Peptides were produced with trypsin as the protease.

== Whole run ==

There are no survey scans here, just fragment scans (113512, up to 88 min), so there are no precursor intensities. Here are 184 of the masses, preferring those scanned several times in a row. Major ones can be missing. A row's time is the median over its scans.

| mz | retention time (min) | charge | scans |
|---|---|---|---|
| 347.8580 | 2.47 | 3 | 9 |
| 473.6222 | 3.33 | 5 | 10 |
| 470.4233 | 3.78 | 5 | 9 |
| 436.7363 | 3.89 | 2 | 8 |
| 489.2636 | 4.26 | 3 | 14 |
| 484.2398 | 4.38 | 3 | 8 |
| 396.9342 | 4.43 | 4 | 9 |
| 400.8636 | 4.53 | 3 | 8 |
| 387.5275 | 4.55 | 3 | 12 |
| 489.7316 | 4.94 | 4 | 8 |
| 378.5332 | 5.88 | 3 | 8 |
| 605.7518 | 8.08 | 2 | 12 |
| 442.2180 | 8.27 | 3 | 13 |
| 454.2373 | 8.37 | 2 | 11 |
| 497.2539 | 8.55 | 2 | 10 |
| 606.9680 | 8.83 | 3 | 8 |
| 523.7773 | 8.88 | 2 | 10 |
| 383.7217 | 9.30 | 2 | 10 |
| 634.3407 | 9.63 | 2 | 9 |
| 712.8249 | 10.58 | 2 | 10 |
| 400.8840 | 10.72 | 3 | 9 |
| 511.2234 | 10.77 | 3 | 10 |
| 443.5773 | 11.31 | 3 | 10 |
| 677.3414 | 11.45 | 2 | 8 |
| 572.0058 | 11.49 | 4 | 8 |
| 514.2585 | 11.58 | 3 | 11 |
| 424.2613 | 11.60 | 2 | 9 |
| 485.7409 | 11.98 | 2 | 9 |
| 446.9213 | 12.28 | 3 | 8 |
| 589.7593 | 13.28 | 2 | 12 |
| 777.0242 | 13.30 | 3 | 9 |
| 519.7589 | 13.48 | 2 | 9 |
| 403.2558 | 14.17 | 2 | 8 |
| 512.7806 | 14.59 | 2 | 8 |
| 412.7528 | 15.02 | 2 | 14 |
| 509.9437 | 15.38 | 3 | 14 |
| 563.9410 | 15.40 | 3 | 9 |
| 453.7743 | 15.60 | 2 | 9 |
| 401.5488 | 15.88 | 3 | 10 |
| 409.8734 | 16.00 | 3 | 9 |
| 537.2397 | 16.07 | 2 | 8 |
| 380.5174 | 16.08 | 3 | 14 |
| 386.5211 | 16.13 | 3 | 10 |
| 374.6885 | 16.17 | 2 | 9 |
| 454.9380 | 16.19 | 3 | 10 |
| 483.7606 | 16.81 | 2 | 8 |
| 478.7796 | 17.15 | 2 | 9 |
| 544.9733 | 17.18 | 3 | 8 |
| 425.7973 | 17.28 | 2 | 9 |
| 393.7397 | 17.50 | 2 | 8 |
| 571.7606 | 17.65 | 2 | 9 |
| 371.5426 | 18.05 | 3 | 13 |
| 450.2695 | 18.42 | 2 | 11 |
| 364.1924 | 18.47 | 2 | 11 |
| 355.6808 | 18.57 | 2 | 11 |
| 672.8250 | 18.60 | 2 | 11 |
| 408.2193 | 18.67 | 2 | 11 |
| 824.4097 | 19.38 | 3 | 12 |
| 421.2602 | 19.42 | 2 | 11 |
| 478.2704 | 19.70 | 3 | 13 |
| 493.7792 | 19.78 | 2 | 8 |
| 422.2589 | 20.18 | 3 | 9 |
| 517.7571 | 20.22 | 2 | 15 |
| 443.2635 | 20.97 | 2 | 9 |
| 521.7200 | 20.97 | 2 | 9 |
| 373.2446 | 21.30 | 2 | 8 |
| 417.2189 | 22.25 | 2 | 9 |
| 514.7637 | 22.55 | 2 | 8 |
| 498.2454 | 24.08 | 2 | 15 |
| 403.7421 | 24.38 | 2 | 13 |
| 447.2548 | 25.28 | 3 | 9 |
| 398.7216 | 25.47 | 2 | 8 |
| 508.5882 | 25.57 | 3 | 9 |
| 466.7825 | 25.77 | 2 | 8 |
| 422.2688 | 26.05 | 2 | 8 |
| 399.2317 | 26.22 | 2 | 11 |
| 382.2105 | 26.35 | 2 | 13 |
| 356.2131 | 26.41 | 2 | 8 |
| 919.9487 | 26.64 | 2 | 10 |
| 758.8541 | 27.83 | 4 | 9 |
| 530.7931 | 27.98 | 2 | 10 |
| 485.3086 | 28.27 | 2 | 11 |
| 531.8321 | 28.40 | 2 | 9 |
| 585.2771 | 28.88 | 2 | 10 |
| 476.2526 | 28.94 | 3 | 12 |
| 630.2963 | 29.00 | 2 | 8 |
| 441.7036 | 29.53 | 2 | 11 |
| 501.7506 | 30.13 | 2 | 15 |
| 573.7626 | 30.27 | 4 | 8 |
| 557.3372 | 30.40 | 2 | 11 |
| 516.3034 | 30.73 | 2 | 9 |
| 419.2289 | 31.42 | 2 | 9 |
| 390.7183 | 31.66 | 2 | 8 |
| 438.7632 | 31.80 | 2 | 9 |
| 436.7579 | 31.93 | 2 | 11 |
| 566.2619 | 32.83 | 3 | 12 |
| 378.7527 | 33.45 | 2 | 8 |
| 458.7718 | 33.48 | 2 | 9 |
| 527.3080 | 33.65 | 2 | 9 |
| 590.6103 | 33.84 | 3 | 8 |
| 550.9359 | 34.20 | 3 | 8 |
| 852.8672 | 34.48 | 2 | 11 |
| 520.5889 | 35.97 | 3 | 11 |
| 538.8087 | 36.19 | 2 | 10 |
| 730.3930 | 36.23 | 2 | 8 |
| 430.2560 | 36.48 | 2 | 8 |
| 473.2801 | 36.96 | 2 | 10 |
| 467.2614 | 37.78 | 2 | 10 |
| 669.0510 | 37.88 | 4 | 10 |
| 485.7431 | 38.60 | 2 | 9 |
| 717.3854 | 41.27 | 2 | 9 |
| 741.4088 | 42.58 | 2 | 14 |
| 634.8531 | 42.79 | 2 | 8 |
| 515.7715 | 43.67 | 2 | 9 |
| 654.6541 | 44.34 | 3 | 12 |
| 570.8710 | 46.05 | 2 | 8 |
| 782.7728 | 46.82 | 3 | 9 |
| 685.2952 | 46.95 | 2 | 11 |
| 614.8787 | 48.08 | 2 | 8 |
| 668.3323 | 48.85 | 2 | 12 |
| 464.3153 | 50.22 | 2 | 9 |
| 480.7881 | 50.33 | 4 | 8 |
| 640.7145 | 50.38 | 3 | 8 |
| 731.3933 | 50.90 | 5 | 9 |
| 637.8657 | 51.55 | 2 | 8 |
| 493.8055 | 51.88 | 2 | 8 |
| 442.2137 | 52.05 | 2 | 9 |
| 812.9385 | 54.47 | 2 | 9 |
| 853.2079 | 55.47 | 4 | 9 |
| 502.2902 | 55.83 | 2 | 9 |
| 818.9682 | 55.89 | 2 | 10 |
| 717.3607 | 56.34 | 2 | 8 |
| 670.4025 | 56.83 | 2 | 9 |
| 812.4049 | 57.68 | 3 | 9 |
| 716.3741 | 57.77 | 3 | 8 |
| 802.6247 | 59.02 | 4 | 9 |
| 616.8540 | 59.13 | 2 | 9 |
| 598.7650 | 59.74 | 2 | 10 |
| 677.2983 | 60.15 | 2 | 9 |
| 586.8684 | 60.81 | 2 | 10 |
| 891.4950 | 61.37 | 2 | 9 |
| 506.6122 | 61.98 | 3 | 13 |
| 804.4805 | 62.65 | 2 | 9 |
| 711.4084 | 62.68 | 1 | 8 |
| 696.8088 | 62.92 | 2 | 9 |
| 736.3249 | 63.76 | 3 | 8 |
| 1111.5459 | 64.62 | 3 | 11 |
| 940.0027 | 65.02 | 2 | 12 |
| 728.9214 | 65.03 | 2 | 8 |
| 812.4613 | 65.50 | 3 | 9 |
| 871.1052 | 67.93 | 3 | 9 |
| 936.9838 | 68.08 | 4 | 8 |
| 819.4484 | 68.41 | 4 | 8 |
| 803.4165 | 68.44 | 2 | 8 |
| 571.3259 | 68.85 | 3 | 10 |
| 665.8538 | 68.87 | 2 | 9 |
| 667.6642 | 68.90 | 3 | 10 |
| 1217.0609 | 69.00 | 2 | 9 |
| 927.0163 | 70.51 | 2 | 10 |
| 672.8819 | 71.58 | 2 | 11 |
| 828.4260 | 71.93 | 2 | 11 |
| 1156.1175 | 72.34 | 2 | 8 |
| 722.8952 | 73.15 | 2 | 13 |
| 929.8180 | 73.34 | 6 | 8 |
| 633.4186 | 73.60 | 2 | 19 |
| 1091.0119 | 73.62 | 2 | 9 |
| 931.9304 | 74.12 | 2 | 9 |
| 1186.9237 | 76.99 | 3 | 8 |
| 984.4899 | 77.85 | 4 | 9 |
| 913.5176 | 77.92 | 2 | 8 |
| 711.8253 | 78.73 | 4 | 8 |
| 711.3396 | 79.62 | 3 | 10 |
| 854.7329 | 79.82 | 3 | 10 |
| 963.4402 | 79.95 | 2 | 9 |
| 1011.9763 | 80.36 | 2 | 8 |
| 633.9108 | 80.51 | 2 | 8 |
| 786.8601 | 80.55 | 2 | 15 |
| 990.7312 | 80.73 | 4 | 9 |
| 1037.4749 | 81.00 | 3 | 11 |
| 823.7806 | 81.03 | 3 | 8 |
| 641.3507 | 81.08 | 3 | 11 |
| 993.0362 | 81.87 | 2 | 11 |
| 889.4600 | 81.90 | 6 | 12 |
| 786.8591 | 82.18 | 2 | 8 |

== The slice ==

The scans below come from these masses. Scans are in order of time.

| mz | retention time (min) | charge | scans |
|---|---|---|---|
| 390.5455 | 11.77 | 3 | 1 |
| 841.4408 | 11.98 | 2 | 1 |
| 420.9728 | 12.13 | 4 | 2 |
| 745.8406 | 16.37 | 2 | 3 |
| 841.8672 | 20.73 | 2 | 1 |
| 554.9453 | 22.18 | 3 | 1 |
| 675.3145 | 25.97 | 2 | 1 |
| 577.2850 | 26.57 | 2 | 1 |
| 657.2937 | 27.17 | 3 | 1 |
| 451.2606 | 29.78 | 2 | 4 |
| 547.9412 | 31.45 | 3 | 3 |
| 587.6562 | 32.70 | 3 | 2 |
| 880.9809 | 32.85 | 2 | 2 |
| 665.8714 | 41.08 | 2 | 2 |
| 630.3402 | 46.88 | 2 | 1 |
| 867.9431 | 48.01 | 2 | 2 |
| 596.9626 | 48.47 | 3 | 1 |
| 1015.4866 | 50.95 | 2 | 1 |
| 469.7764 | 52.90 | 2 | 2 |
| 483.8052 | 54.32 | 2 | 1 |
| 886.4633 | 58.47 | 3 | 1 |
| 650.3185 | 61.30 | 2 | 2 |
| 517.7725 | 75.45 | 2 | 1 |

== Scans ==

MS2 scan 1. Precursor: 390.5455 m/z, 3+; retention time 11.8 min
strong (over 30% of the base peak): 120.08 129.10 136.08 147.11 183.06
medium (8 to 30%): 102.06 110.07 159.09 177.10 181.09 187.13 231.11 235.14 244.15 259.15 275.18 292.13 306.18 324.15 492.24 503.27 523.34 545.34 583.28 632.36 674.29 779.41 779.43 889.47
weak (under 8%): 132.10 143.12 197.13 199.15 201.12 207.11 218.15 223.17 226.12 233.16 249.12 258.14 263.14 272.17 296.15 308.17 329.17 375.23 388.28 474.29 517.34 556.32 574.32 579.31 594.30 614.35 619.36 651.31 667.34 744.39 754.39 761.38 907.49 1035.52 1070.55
First choice: VYQFEDIKK [medium, 80%]; else something else [very low, 20%]
Explained peaks:
136.08 immonium Y
120.08 immonium F
779.43 y6+
235.14 a2+
889.47 y7-H2O+
632.36 y5+
907.49 y7+
614.35 y5-H2O+
1070.55 y8+
263.14 b2+
308.17 y5-NH3++

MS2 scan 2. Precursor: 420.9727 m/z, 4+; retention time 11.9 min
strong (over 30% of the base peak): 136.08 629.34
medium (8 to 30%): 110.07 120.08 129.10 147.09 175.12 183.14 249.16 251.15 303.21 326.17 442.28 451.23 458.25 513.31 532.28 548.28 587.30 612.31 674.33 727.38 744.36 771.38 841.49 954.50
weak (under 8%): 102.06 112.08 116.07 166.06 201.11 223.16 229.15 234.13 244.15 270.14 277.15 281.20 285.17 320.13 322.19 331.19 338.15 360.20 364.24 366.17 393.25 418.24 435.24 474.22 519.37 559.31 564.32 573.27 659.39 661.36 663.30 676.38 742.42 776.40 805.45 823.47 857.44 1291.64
First choice: YIIHAEPIDPNDKR [high, 99%]
Explained peaks:
136.08 immonium Y
629.34 y5+
303.21 y2+
249.16 a2+
110.07 immonium H
744.36 y6+
532.28 y4+
954.50 y8+
175.12 y1+
451.23 int(IHAE)
727.38 b6+
612.31 y5-NH3+
251.15 int(IH)
338.15 int(HAE)
418.24 y3+
1291.64 y11+
322.19 int(IHA)
102.06 immonium E
364.24 int(IIH)
857.44 y7+
320.13 int(HAE-H2O)
223.16 int(IH-CO)
277.15 b2+

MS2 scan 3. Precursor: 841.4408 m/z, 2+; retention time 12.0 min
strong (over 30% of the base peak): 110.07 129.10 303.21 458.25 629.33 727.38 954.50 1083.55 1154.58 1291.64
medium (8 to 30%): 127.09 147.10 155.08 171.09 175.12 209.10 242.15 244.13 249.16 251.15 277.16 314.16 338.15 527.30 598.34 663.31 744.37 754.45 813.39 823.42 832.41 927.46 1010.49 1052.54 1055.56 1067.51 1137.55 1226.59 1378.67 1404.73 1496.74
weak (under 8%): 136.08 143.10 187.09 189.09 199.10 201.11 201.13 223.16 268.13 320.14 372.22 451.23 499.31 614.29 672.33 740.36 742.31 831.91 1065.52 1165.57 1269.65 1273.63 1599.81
First choice: YIIHAEPIDPNDKR with an M+1 precursor [high, 99%]
Explained peaks:
629.33 y5+
954.50 y8+
1291.64 y11+
1154.58 y10+
303.21 y2+
727.38 b6+
110.07 immonium H
1083.55 y9+
1052.54 b9+
598.34 b5+
1404.73 y12+
175.12 y1+
527.30 b4+
277.16 b2+
249.16 a2+
209.10 int(HA)
338.15 int(HAE)
744.37 y6+
1137.55 y10-NH3+
251.15 int(IH)
1378.67 b12+
1065.52 y9-H2O+
499.31 a4+
320.14 int(HAE-H2O)
451.23 int(IHAE)
1273.63 y11-H2O+
136.08 immonium Y
223.16 int(IH-CO)

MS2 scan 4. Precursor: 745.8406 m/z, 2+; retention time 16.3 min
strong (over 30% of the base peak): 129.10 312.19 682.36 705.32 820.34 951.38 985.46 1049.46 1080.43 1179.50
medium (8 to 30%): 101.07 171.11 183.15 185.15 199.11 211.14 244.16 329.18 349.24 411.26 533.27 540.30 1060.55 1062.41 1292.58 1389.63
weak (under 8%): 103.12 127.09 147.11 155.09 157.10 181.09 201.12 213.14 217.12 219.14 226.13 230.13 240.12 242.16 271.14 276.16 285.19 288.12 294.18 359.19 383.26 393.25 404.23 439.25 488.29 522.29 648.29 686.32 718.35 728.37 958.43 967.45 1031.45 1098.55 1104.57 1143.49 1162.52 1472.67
First choice: TPIVEMDGDEQTR [high, 99%]
Explained peaks:
1080.43 y9+
1179.50 y10+
951.38 y8+
705.32 y6+
312.19 b3+
820.34 y7+
1292.58 y11+
199.11 b2+
171.11 a2+
533.27 y4+
101.07 immonium Q
411.26 b4+
211.14 int(PI)
1062.41 y9-H2O+
1389.63 y12+
540.30 b5+
294.18 b3-H2O+
404.23 y3+
393.25 b4-H2O+
648.29 y5+
686.32 y12-H2O++
522.29 b5-H2O+

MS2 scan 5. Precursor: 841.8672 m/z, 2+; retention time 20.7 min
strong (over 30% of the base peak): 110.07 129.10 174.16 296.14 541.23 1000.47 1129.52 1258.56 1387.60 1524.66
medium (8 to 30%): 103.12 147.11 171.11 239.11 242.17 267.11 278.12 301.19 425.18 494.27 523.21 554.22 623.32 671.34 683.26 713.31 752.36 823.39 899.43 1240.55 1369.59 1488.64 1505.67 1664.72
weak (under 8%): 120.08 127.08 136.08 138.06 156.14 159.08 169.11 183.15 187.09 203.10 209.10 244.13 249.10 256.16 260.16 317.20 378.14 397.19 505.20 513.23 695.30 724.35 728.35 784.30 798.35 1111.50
First choice: SAHEEETFEEFTAR [high, 99%]
Explained peaks:
1524.66 y12+
1258.56 y10+
1387.60 y11+
110.07 immonium H
296.14 b3+
1000.47 y8+
1129.52 y9+
425.18 b4+
899.43 y7+
278.12 b3-H2O+
267.11 int(HE)
554.22 b5+
1369.59 y11-H2O+
623.32 y5+
752.36 y6+
1240.55 y10-H2O+
494.27 y4+
683.26 b6+
239.11 int(HE-CO)
798.35 y13++
1111.50 y9-H2O+
120.08 immonium F
397.19 a4+
249.10 int(HE-H2O)
209.10 int(AH)

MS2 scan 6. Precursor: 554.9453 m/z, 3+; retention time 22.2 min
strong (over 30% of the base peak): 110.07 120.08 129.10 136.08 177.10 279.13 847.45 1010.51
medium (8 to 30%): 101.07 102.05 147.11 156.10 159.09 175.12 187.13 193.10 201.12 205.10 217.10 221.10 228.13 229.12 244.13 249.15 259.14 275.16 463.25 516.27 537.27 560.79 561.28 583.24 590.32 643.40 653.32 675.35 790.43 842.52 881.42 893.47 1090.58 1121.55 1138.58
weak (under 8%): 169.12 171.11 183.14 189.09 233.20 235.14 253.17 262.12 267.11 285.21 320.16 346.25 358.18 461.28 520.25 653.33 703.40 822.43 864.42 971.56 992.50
First choice: GFGYVQYGSIEDAKK with an M+1 precursor [high, 99%]
Explained peaks:
120.08 immonium F
177.10 a2+
136.08 immonium Y
1010.51 y9+
847.45 y8+
228.13 int(VQ)
1121.55 y10-NH3+
205.10 b2+
1138.58 y10+
590.32 y5+
561.28 y10-NH3++
790.43 y7+
560.79 y10-H2O++
320.16 int(GYV)
346.25 y3+
703.40 y6+
992.50 y9-H2O+
461.28 y4+
262.12 b3+

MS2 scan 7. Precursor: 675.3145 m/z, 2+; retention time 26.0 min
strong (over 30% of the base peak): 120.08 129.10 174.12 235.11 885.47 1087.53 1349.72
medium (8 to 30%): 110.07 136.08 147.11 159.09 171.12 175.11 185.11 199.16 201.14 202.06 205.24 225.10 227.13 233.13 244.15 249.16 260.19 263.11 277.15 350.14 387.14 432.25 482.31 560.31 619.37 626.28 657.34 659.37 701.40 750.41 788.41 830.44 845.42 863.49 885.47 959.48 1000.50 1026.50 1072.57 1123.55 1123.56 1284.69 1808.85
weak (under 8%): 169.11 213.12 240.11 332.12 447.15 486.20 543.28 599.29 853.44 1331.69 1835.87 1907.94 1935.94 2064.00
First choice: N(+0.98)FSDPEVQGDIK [high, 98%]
Explained peaks:
885.47 y8+
235.11 a2+
120.08 immonium F
1087.53 y10+
263.11 b2+
626.28 int(PEVQGD)
659.37 y6+
260.19 y2+
1000.50 y9+
560.31 y5+
432.25 y4+
788.41 y7+
350.14 b3+
332.12 b3-H2O+
447.15 b4-H2O+
543.28 y5-NH3+

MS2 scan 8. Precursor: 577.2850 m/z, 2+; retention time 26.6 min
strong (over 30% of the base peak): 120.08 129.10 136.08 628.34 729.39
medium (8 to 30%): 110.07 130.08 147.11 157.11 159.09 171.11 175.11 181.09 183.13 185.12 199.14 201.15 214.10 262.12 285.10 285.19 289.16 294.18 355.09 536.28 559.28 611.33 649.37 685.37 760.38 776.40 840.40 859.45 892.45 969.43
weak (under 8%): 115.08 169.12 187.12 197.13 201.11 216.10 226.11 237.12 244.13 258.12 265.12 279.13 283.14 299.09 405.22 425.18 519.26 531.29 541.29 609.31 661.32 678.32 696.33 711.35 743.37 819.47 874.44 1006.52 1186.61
First choice: GGFYTPLENR [high, 99%]
Explained peaks:
628.34 y5+
120.08 immonium F
729.39 y6+
136.08 immonium Y
892.45 y7+
262.12 b3+
157.11 y1-H2O+
289.16 y2+
874.44 y7-H2O+
531.29 y4+
425.18 b4+

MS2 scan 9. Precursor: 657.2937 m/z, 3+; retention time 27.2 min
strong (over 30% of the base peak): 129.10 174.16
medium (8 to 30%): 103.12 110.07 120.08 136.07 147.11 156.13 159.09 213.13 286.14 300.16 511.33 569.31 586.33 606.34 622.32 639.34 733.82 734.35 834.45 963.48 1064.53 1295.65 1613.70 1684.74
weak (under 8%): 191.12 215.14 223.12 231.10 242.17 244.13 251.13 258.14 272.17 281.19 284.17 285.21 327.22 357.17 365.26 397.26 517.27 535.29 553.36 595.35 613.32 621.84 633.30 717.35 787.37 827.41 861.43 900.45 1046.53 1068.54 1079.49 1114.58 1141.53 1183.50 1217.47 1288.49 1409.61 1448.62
First choice: DGIAFGSNEDHWEDLHK [high, 99%]
Explained peaks:
129.10 y1-H2O+
110.07 immonium H
1684.74 y14+
120.08 immonium F
1613.70 y13+
286.14 b3+
733.82 y12++
159.09 immonium W
827.41 y6+
284.17 y2+
1448.62 y12-H2O+
1079.49 y8+
397.26 y3+
357.17 b4+
258.14 a3+
1409.61 y11+

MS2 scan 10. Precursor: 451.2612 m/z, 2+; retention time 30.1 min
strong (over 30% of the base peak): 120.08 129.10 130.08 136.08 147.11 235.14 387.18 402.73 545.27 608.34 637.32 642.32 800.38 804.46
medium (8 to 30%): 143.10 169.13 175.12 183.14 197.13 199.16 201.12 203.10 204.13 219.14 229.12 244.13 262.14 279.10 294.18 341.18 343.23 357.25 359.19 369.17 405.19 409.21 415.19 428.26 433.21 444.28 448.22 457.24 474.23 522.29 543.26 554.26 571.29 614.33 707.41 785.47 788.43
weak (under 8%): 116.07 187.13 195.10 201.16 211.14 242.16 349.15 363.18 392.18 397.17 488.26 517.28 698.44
First choice: PPVYNAIK [high, 99%]
Explained peaks:
129.10 y1-H2O+
136.08 immonium Y
147.11 y1+
804.46 y7+
402.73 y7++
642.32 b6+
608.34 y5+
707.41 y6+
614.33 a6+
571.29 b5+
474.23 int(PVYN)
294.18 b3+
554.26 b5-NH3+
457.24 b4+
349.15 int(YNA)

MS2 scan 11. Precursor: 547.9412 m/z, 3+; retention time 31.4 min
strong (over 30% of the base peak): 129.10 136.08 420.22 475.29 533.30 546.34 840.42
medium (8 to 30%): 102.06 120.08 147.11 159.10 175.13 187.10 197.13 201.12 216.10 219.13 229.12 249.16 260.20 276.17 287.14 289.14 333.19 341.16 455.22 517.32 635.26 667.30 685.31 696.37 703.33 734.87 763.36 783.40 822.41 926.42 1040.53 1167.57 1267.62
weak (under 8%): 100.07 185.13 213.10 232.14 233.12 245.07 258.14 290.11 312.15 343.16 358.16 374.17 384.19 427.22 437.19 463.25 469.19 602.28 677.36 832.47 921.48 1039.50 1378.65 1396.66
First choice: ELEDLLYKEDDTR with an M+3 precursor [fairly high, 90%]
Explained peaks:
136.08 immonium Y
926.42 y7+
276.17 y2+
763.36 y6+
102.06 a1+
635.26 y5+
187.10 y3-H2O++
1267.62 y10+
1396.66 y11+
1039.50 y8+
374.17 y3-NH3+
1378.65 y11-H2O+
469.19 b4-H2O+

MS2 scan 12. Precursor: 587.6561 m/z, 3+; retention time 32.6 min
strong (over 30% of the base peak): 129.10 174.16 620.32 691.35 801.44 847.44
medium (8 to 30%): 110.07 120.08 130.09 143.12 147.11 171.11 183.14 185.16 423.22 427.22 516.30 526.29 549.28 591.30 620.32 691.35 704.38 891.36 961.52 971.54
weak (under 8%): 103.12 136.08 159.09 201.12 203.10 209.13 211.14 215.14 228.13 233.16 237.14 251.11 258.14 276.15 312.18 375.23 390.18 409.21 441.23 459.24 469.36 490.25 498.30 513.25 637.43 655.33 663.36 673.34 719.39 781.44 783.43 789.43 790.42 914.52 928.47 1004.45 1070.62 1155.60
First choice: HVSPAGAAVGLPLTDVEK [high, 99%]
Explained peaks:
801.44 y7+
129.10 y1-H2O+
691.35 b8+
847.44 b10+
620.32 b7+
971.54 y9+
549.28 b6+
591.30 y5+
427.22 int(PLTD)
147.11 y1+
110.07 immonium H
704.38 y6+
526.29 int(PLTDV)
655.33 int(PLTDVE)
673.34 b8-H2O+
490.25 y4+
663.36 a8+
211.14 int(LP)
914.52 y8+
237.14 b2+
228.13 int(AVG)
790.42 b9+
719.39 y15++
375.23 y3+
215.14 int(LT)
783.43 y7-H2O+
1070.62 y10+
276.15 y2+

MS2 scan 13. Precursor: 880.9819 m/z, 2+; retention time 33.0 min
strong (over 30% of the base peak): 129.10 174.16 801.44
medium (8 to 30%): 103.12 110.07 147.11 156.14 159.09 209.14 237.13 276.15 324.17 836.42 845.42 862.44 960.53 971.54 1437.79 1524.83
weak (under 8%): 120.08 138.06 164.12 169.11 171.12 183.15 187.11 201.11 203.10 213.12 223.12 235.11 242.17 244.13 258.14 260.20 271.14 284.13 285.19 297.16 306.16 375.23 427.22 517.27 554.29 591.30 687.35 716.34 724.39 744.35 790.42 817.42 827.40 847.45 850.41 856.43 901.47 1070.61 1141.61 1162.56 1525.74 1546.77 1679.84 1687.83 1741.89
Same neutral mass as scan 12, in a different charge state and at about the same time. Shared peaks include scan 12's b2+, b9+, b10+, y3+, y5+, y7+, y9+ and y10+.
First choice: HVSPAGAAVGLPLTDVEK [fairly high, 90%]
Explained peaks:
129.10 y1-H2O+
801.44 y7+
237.13 b2+
209.14 a2+
110.07 immonium H
1524.83 y16+
960.53 b11+
1437.79 y15+
971.54 y9+
324.17 b3+
687.35 y6-NH3+
790.42 b9+
1070.61 y10+
427.22 int(PLTD)
591.30 y5+
847.45 b10+
375.23 y3+
306.16 b3-H2O+
297.16 int(PAGA)

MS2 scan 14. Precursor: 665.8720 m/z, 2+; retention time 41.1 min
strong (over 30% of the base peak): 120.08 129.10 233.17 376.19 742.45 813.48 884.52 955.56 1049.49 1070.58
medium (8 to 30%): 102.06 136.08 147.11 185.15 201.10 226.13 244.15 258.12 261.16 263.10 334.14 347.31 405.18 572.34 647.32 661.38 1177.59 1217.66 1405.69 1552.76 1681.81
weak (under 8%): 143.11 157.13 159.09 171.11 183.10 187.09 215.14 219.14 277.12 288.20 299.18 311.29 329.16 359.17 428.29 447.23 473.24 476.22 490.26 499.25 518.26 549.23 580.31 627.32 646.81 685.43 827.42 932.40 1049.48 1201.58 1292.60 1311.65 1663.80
First choice: IFDAAAGIQLSPK [high, 99%]
Explained peaks:
1070.58 y11+
233.17 a2+
813.48 y8+
884.52 y9+
742.45 y7+
120.08 immonium F
129.10 y1-H2O+
955.56 y10+
376.19 b3+
261.16 b2+
1217.66 y12+
334.14 int(FDA)
405.18 int(FDAA)
572.34 y5+
147.11 y1+
263.10 int(FD)
447.23 b4+
685.43 y6+
518.26 b5+
490.26 a5+
171.11 int(GI)

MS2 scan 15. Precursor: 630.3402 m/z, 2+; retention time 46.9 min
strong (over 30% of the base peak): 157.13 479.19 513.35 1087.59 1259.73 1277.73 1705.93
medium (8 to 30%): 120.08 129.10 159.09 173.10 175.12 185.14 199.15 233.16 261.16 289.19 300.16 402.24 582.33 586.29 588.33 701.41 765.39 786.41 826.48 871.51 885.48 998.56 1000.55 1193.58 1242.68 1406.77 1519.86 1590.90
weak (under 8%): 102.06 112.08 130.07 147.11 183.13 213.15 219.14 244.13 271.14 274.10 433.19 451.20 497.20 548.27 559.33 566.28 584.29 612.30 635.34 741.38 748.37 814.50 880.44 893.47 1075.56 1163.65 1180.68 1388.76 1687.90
First choice: TASEGLLWLNR [fairly high, 90%]
Explained peaks:
1087.59 y9+
871.51 y7+
701.41 y5+
588.33 y4+
175.12 y1+
1000.55 y8+
814.50 y6+
102.06 immonium E

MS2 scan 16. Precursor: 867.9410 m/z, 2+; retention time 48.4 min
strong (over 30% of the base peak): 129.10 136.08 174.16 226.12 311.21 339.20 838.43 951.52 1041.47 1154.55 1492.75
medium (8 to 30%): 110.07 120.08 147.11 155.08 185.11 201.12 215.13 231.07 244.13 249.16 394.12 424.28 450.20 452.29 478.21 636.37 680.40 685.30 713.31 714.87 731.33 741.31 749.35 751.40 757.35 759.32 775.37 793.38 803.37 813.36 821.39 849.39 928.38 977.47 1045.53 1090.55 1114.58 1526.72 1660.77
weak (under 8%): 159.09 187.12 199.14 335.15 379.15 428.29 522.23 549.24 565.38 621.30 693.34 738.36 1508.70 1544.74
First choice: EIPGAIILDQYNNM(+15.99)K [high, 98%]
Explained peaks:
136.08 immonium Y
226.12 int(PGA)
339.20 int(IPGA)
1041.47 y8+
1154.55 y9+
1492.75 y13+
928.38 y7+
977.47 y8-CH4SO+
1090.55 y9-CH4SO+
452.29 int(PGAII)
813.36 y6+
749.35 y6-CH4SO+
738.36 y13-NH3++
522.23 y4+
621.30 y5-CH4SO+

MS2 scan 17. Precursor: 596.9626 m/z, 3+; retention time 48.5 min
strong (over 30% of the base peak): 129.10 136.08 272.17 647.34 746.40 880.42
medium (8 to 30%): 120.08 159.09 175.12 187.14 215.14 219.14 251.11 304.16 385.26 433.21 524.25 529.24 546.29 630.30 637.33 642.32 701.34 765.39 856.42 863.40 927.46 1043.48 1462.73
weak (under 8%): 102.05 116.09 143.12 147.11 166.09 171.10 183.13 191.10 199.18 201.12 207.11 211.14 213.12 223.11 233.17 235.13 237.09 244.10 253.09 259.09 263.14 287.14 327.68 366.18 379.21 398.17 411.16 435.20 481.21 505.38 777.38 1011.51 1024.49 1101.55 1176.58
First choice: N(+0.98)GTHLLQDYVTLEER [fairly high, 95%]
Explained peaks:
136.08 immonium Y
647.34 y5+
880.42 b8+
746.40 y6+
546.29 y4+
637.33 b6+
1043.48 b9+
524.25 b5+
175.12 y1+
304.16 y2+
433.21 y3+
765.39 b7+
630.30 y5-NH3+
863.40 b8-NH3+
215.14 int(TL)
201.12 int(VT)
411.16 b4+
1024.49 y8+
263.14 int(YV)
259.09 int(EE)

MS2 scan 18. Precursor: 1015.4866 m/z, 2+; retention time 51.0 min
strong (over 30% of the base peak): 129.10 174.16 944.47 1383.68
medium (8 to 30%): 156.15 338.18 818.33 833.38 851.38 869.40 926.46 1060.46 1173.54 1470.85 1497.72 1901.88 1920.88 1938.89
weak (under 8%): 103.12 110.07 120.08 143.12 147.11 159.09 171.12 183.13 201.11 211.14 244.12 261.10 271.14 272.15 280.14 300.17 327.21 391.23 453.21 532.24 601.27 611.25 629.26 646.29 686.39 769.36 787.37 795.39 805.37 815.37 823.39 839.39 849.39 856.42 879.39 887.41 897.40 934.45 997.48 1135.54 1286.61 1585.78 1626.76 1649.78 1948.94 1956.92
First choice: IGTMENPIIIESYDDYR with an M+1 precursor [high, 99%]
Explained peaks:
1383.68 y11+
1060.46 y8+
1173.54 y9+
338.18 y2+
1497.72 y12+
818.33 y6+
629.26 b6-NH3+
1286.61 y10+
1626.76 y13+
856.42 b8+
453.21 y3+
805.37 y13-NH3++
839.39 b8-NH3+
646.29 b6+
532.24 b5+
143.12 a2+

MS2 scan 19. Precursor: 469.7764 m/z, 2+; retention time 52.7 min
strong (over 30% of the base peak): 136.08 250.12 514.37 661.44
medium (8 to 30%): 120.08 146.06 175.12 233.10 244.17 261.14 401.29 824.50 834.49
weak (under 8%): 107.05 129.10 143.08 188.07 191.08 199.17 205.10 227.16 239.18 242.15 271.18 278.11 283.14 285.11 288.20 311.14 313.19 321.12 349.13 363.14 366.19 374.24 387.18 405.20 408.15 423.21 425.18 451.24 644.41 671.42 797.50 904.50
First choice: NYFLLLR [high, 99%]
Explained peaks:
661.44 y5+
250.12 a2+
514.37 y4+
136.08 immonium Y
401.29 y3+
175.12 y1+
120.08 immonium F
824.50 y6+
288.20 y2+
278.11 b2+
425.18 b3+
271.18 y2-NH3+
283.14 int(YF-CO)
374.24 int(FLL)
644.41 y5-NH3+
311.14 int(YF)
408.15 b3-NH3+

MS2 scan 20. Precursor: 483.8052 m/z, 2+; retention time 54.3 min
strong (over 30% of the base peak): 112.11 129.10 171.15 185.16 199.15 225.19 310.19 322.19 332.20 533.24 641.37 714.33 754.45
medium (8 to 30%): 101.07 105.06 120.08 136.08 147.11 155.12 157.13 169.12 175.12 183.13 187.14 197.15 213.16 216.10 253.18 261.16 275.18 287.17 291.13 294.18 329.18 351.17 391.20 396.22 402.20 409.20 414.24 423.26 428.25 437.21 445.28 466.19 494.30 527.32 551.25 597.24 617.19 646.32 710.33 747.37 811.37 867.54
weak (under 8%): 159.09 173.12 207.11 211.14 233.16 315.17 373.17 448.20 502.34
First choice: no confident match

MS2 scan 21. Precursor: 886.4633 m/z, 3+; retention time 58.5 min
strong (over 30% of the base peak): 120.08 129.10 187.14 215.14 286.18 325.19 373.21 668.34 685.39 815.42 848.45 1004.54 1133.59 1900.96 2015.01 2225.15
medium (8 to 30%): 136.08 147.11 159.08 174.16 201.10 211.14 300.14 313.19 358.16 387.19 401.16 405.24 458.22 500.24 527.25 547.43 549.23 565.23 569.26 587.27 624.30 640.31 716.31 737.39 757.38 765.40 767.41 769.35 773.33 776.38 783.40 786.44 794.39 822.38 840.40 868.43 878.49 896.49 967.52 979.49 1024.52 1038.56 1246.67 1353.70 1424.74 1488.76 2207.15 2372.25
First choice: TLAFPINPSDINQLEGVYPSKPEK [high, 99%]
Explained peaks:
2225.15 y20+
215.14 b2+
286.18 b3+
187.14 a2+
1900.96 y17+
685.39 y6+
848.45 y7+
2015.01 y18+
1133.59 y10+
1004.54 y9+
325.19 int(PIN)
129.10 y1-H2O+
120.08 immonium F
1246.67 y11+
136.08 immonium Y
313.19 int(PSK)
1488.76 y13+
2207.15 y20-H2O+
624.30 int(PINPSD)
211.14 int(PI)
527.25 int(PSDIN)
147.11 y1+

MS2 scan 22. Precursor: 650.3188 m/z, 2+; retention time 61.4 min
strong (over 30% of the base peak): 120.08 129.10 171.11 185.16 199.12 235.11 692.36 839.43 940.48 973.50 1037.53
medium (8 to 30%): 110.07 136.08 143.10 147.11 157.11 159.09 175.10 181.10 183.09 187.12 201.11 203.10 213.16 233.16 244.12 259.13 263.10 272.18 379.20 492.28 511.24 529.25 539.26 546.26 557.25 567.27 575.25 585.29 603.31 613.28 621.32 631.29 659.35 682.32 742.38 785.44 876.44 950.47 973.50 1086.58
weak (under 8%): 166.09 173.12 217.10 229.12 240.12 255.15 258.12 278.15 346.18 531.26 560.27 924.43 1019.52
First choice: DFPTFAELTMK [high, 99%]
Explained peaks:
1037.53 y9+
235.11 a2+
839.43 y7+
940.48 y8+
120.08 immonium F
692.36 y6+
621.32 y5+
492.28 y4+
379.20 y3+
546.26 int(PTFAE)
263.10 b2+
278.15 y2+
1019.52 y9-H2O+
346.18 int(FPT)

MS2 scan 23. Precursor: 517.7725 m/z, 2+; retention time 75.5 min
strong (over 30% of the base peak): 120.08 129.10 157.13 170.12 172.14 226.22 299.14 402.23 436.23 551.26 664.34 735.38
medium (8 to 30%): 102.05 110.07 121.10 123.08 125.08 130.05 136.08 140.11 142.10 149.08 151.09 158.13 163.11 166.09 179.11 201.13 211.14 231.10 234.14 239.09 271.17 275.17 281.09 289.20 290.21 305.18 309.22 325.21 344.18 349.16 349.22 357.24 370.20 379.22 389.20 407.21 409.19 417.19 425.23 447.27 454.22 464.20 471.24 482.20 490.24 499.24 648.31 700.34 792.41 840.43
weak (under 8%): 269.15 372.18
First choice: ELQLSTESK [low, 50%]; else something else [low, 50%]
Explained peaks:
551.26 y5+
664.34 y6+
792.41 y7+
234.14 y2+
102.05 a1+

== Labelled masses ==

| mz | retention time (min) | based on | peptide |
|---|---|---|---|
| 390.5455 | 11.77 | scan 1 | VYQFEDIKK (uncertain) |
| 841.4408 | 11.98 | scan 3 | YIIHAEPIDPNDKR with an M+1 precursor |
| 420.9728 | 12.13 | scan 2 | YIIHAEPIDPNDKR |
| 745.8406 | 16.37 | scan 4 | TPIVEMDGDEQTR |
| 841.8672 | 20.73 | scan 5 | SAHEEETFEEFTAR |
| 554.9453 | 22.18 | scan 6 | GFGYVQYGSIEDAKK with an M+1 precursor |
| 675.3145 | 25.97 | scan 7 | N(+0.98)FSDPEVQGDIK |
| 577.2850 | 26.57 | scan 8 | GGFYTPLENR |
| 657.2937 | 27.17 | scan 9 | DGIAFGSNEDHWEDLHK |
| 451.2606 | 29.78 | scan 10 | PPVYNAIK |
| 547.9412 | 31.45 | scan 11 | ELEDLLYKEDDTR with an M+3 precursor |
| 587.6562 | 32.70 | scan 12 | HVSPAGAAVGLPLTDVEK |
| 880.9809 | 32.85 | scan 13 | HVSPAGAAVGLPLTDVEK |
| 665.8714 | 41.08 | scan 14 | IFDAAAGIQLSPK |
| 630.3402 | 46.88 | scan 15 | TASEGLLWLNR |
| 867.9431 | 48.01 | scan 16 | EIPGAIILDQYNNM(+15.99)K |
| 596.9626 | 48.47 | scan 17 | N(+0.98)GTHLLQDYVTLEER |
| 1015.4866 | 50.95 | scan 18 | IGTMENPIIIESYDDYR with an M+1 precursor |
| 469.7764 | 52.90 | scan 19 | NYFLLLR |
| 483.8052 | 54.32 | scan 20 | unknown |
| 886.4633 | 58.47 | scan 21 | TLAFPINPSDINQLEGVYPSKPEK |
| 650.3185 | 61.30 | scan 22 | DFPTFAELTMK |
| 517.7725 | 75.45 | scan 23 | ELQLSTESK (uncertain) |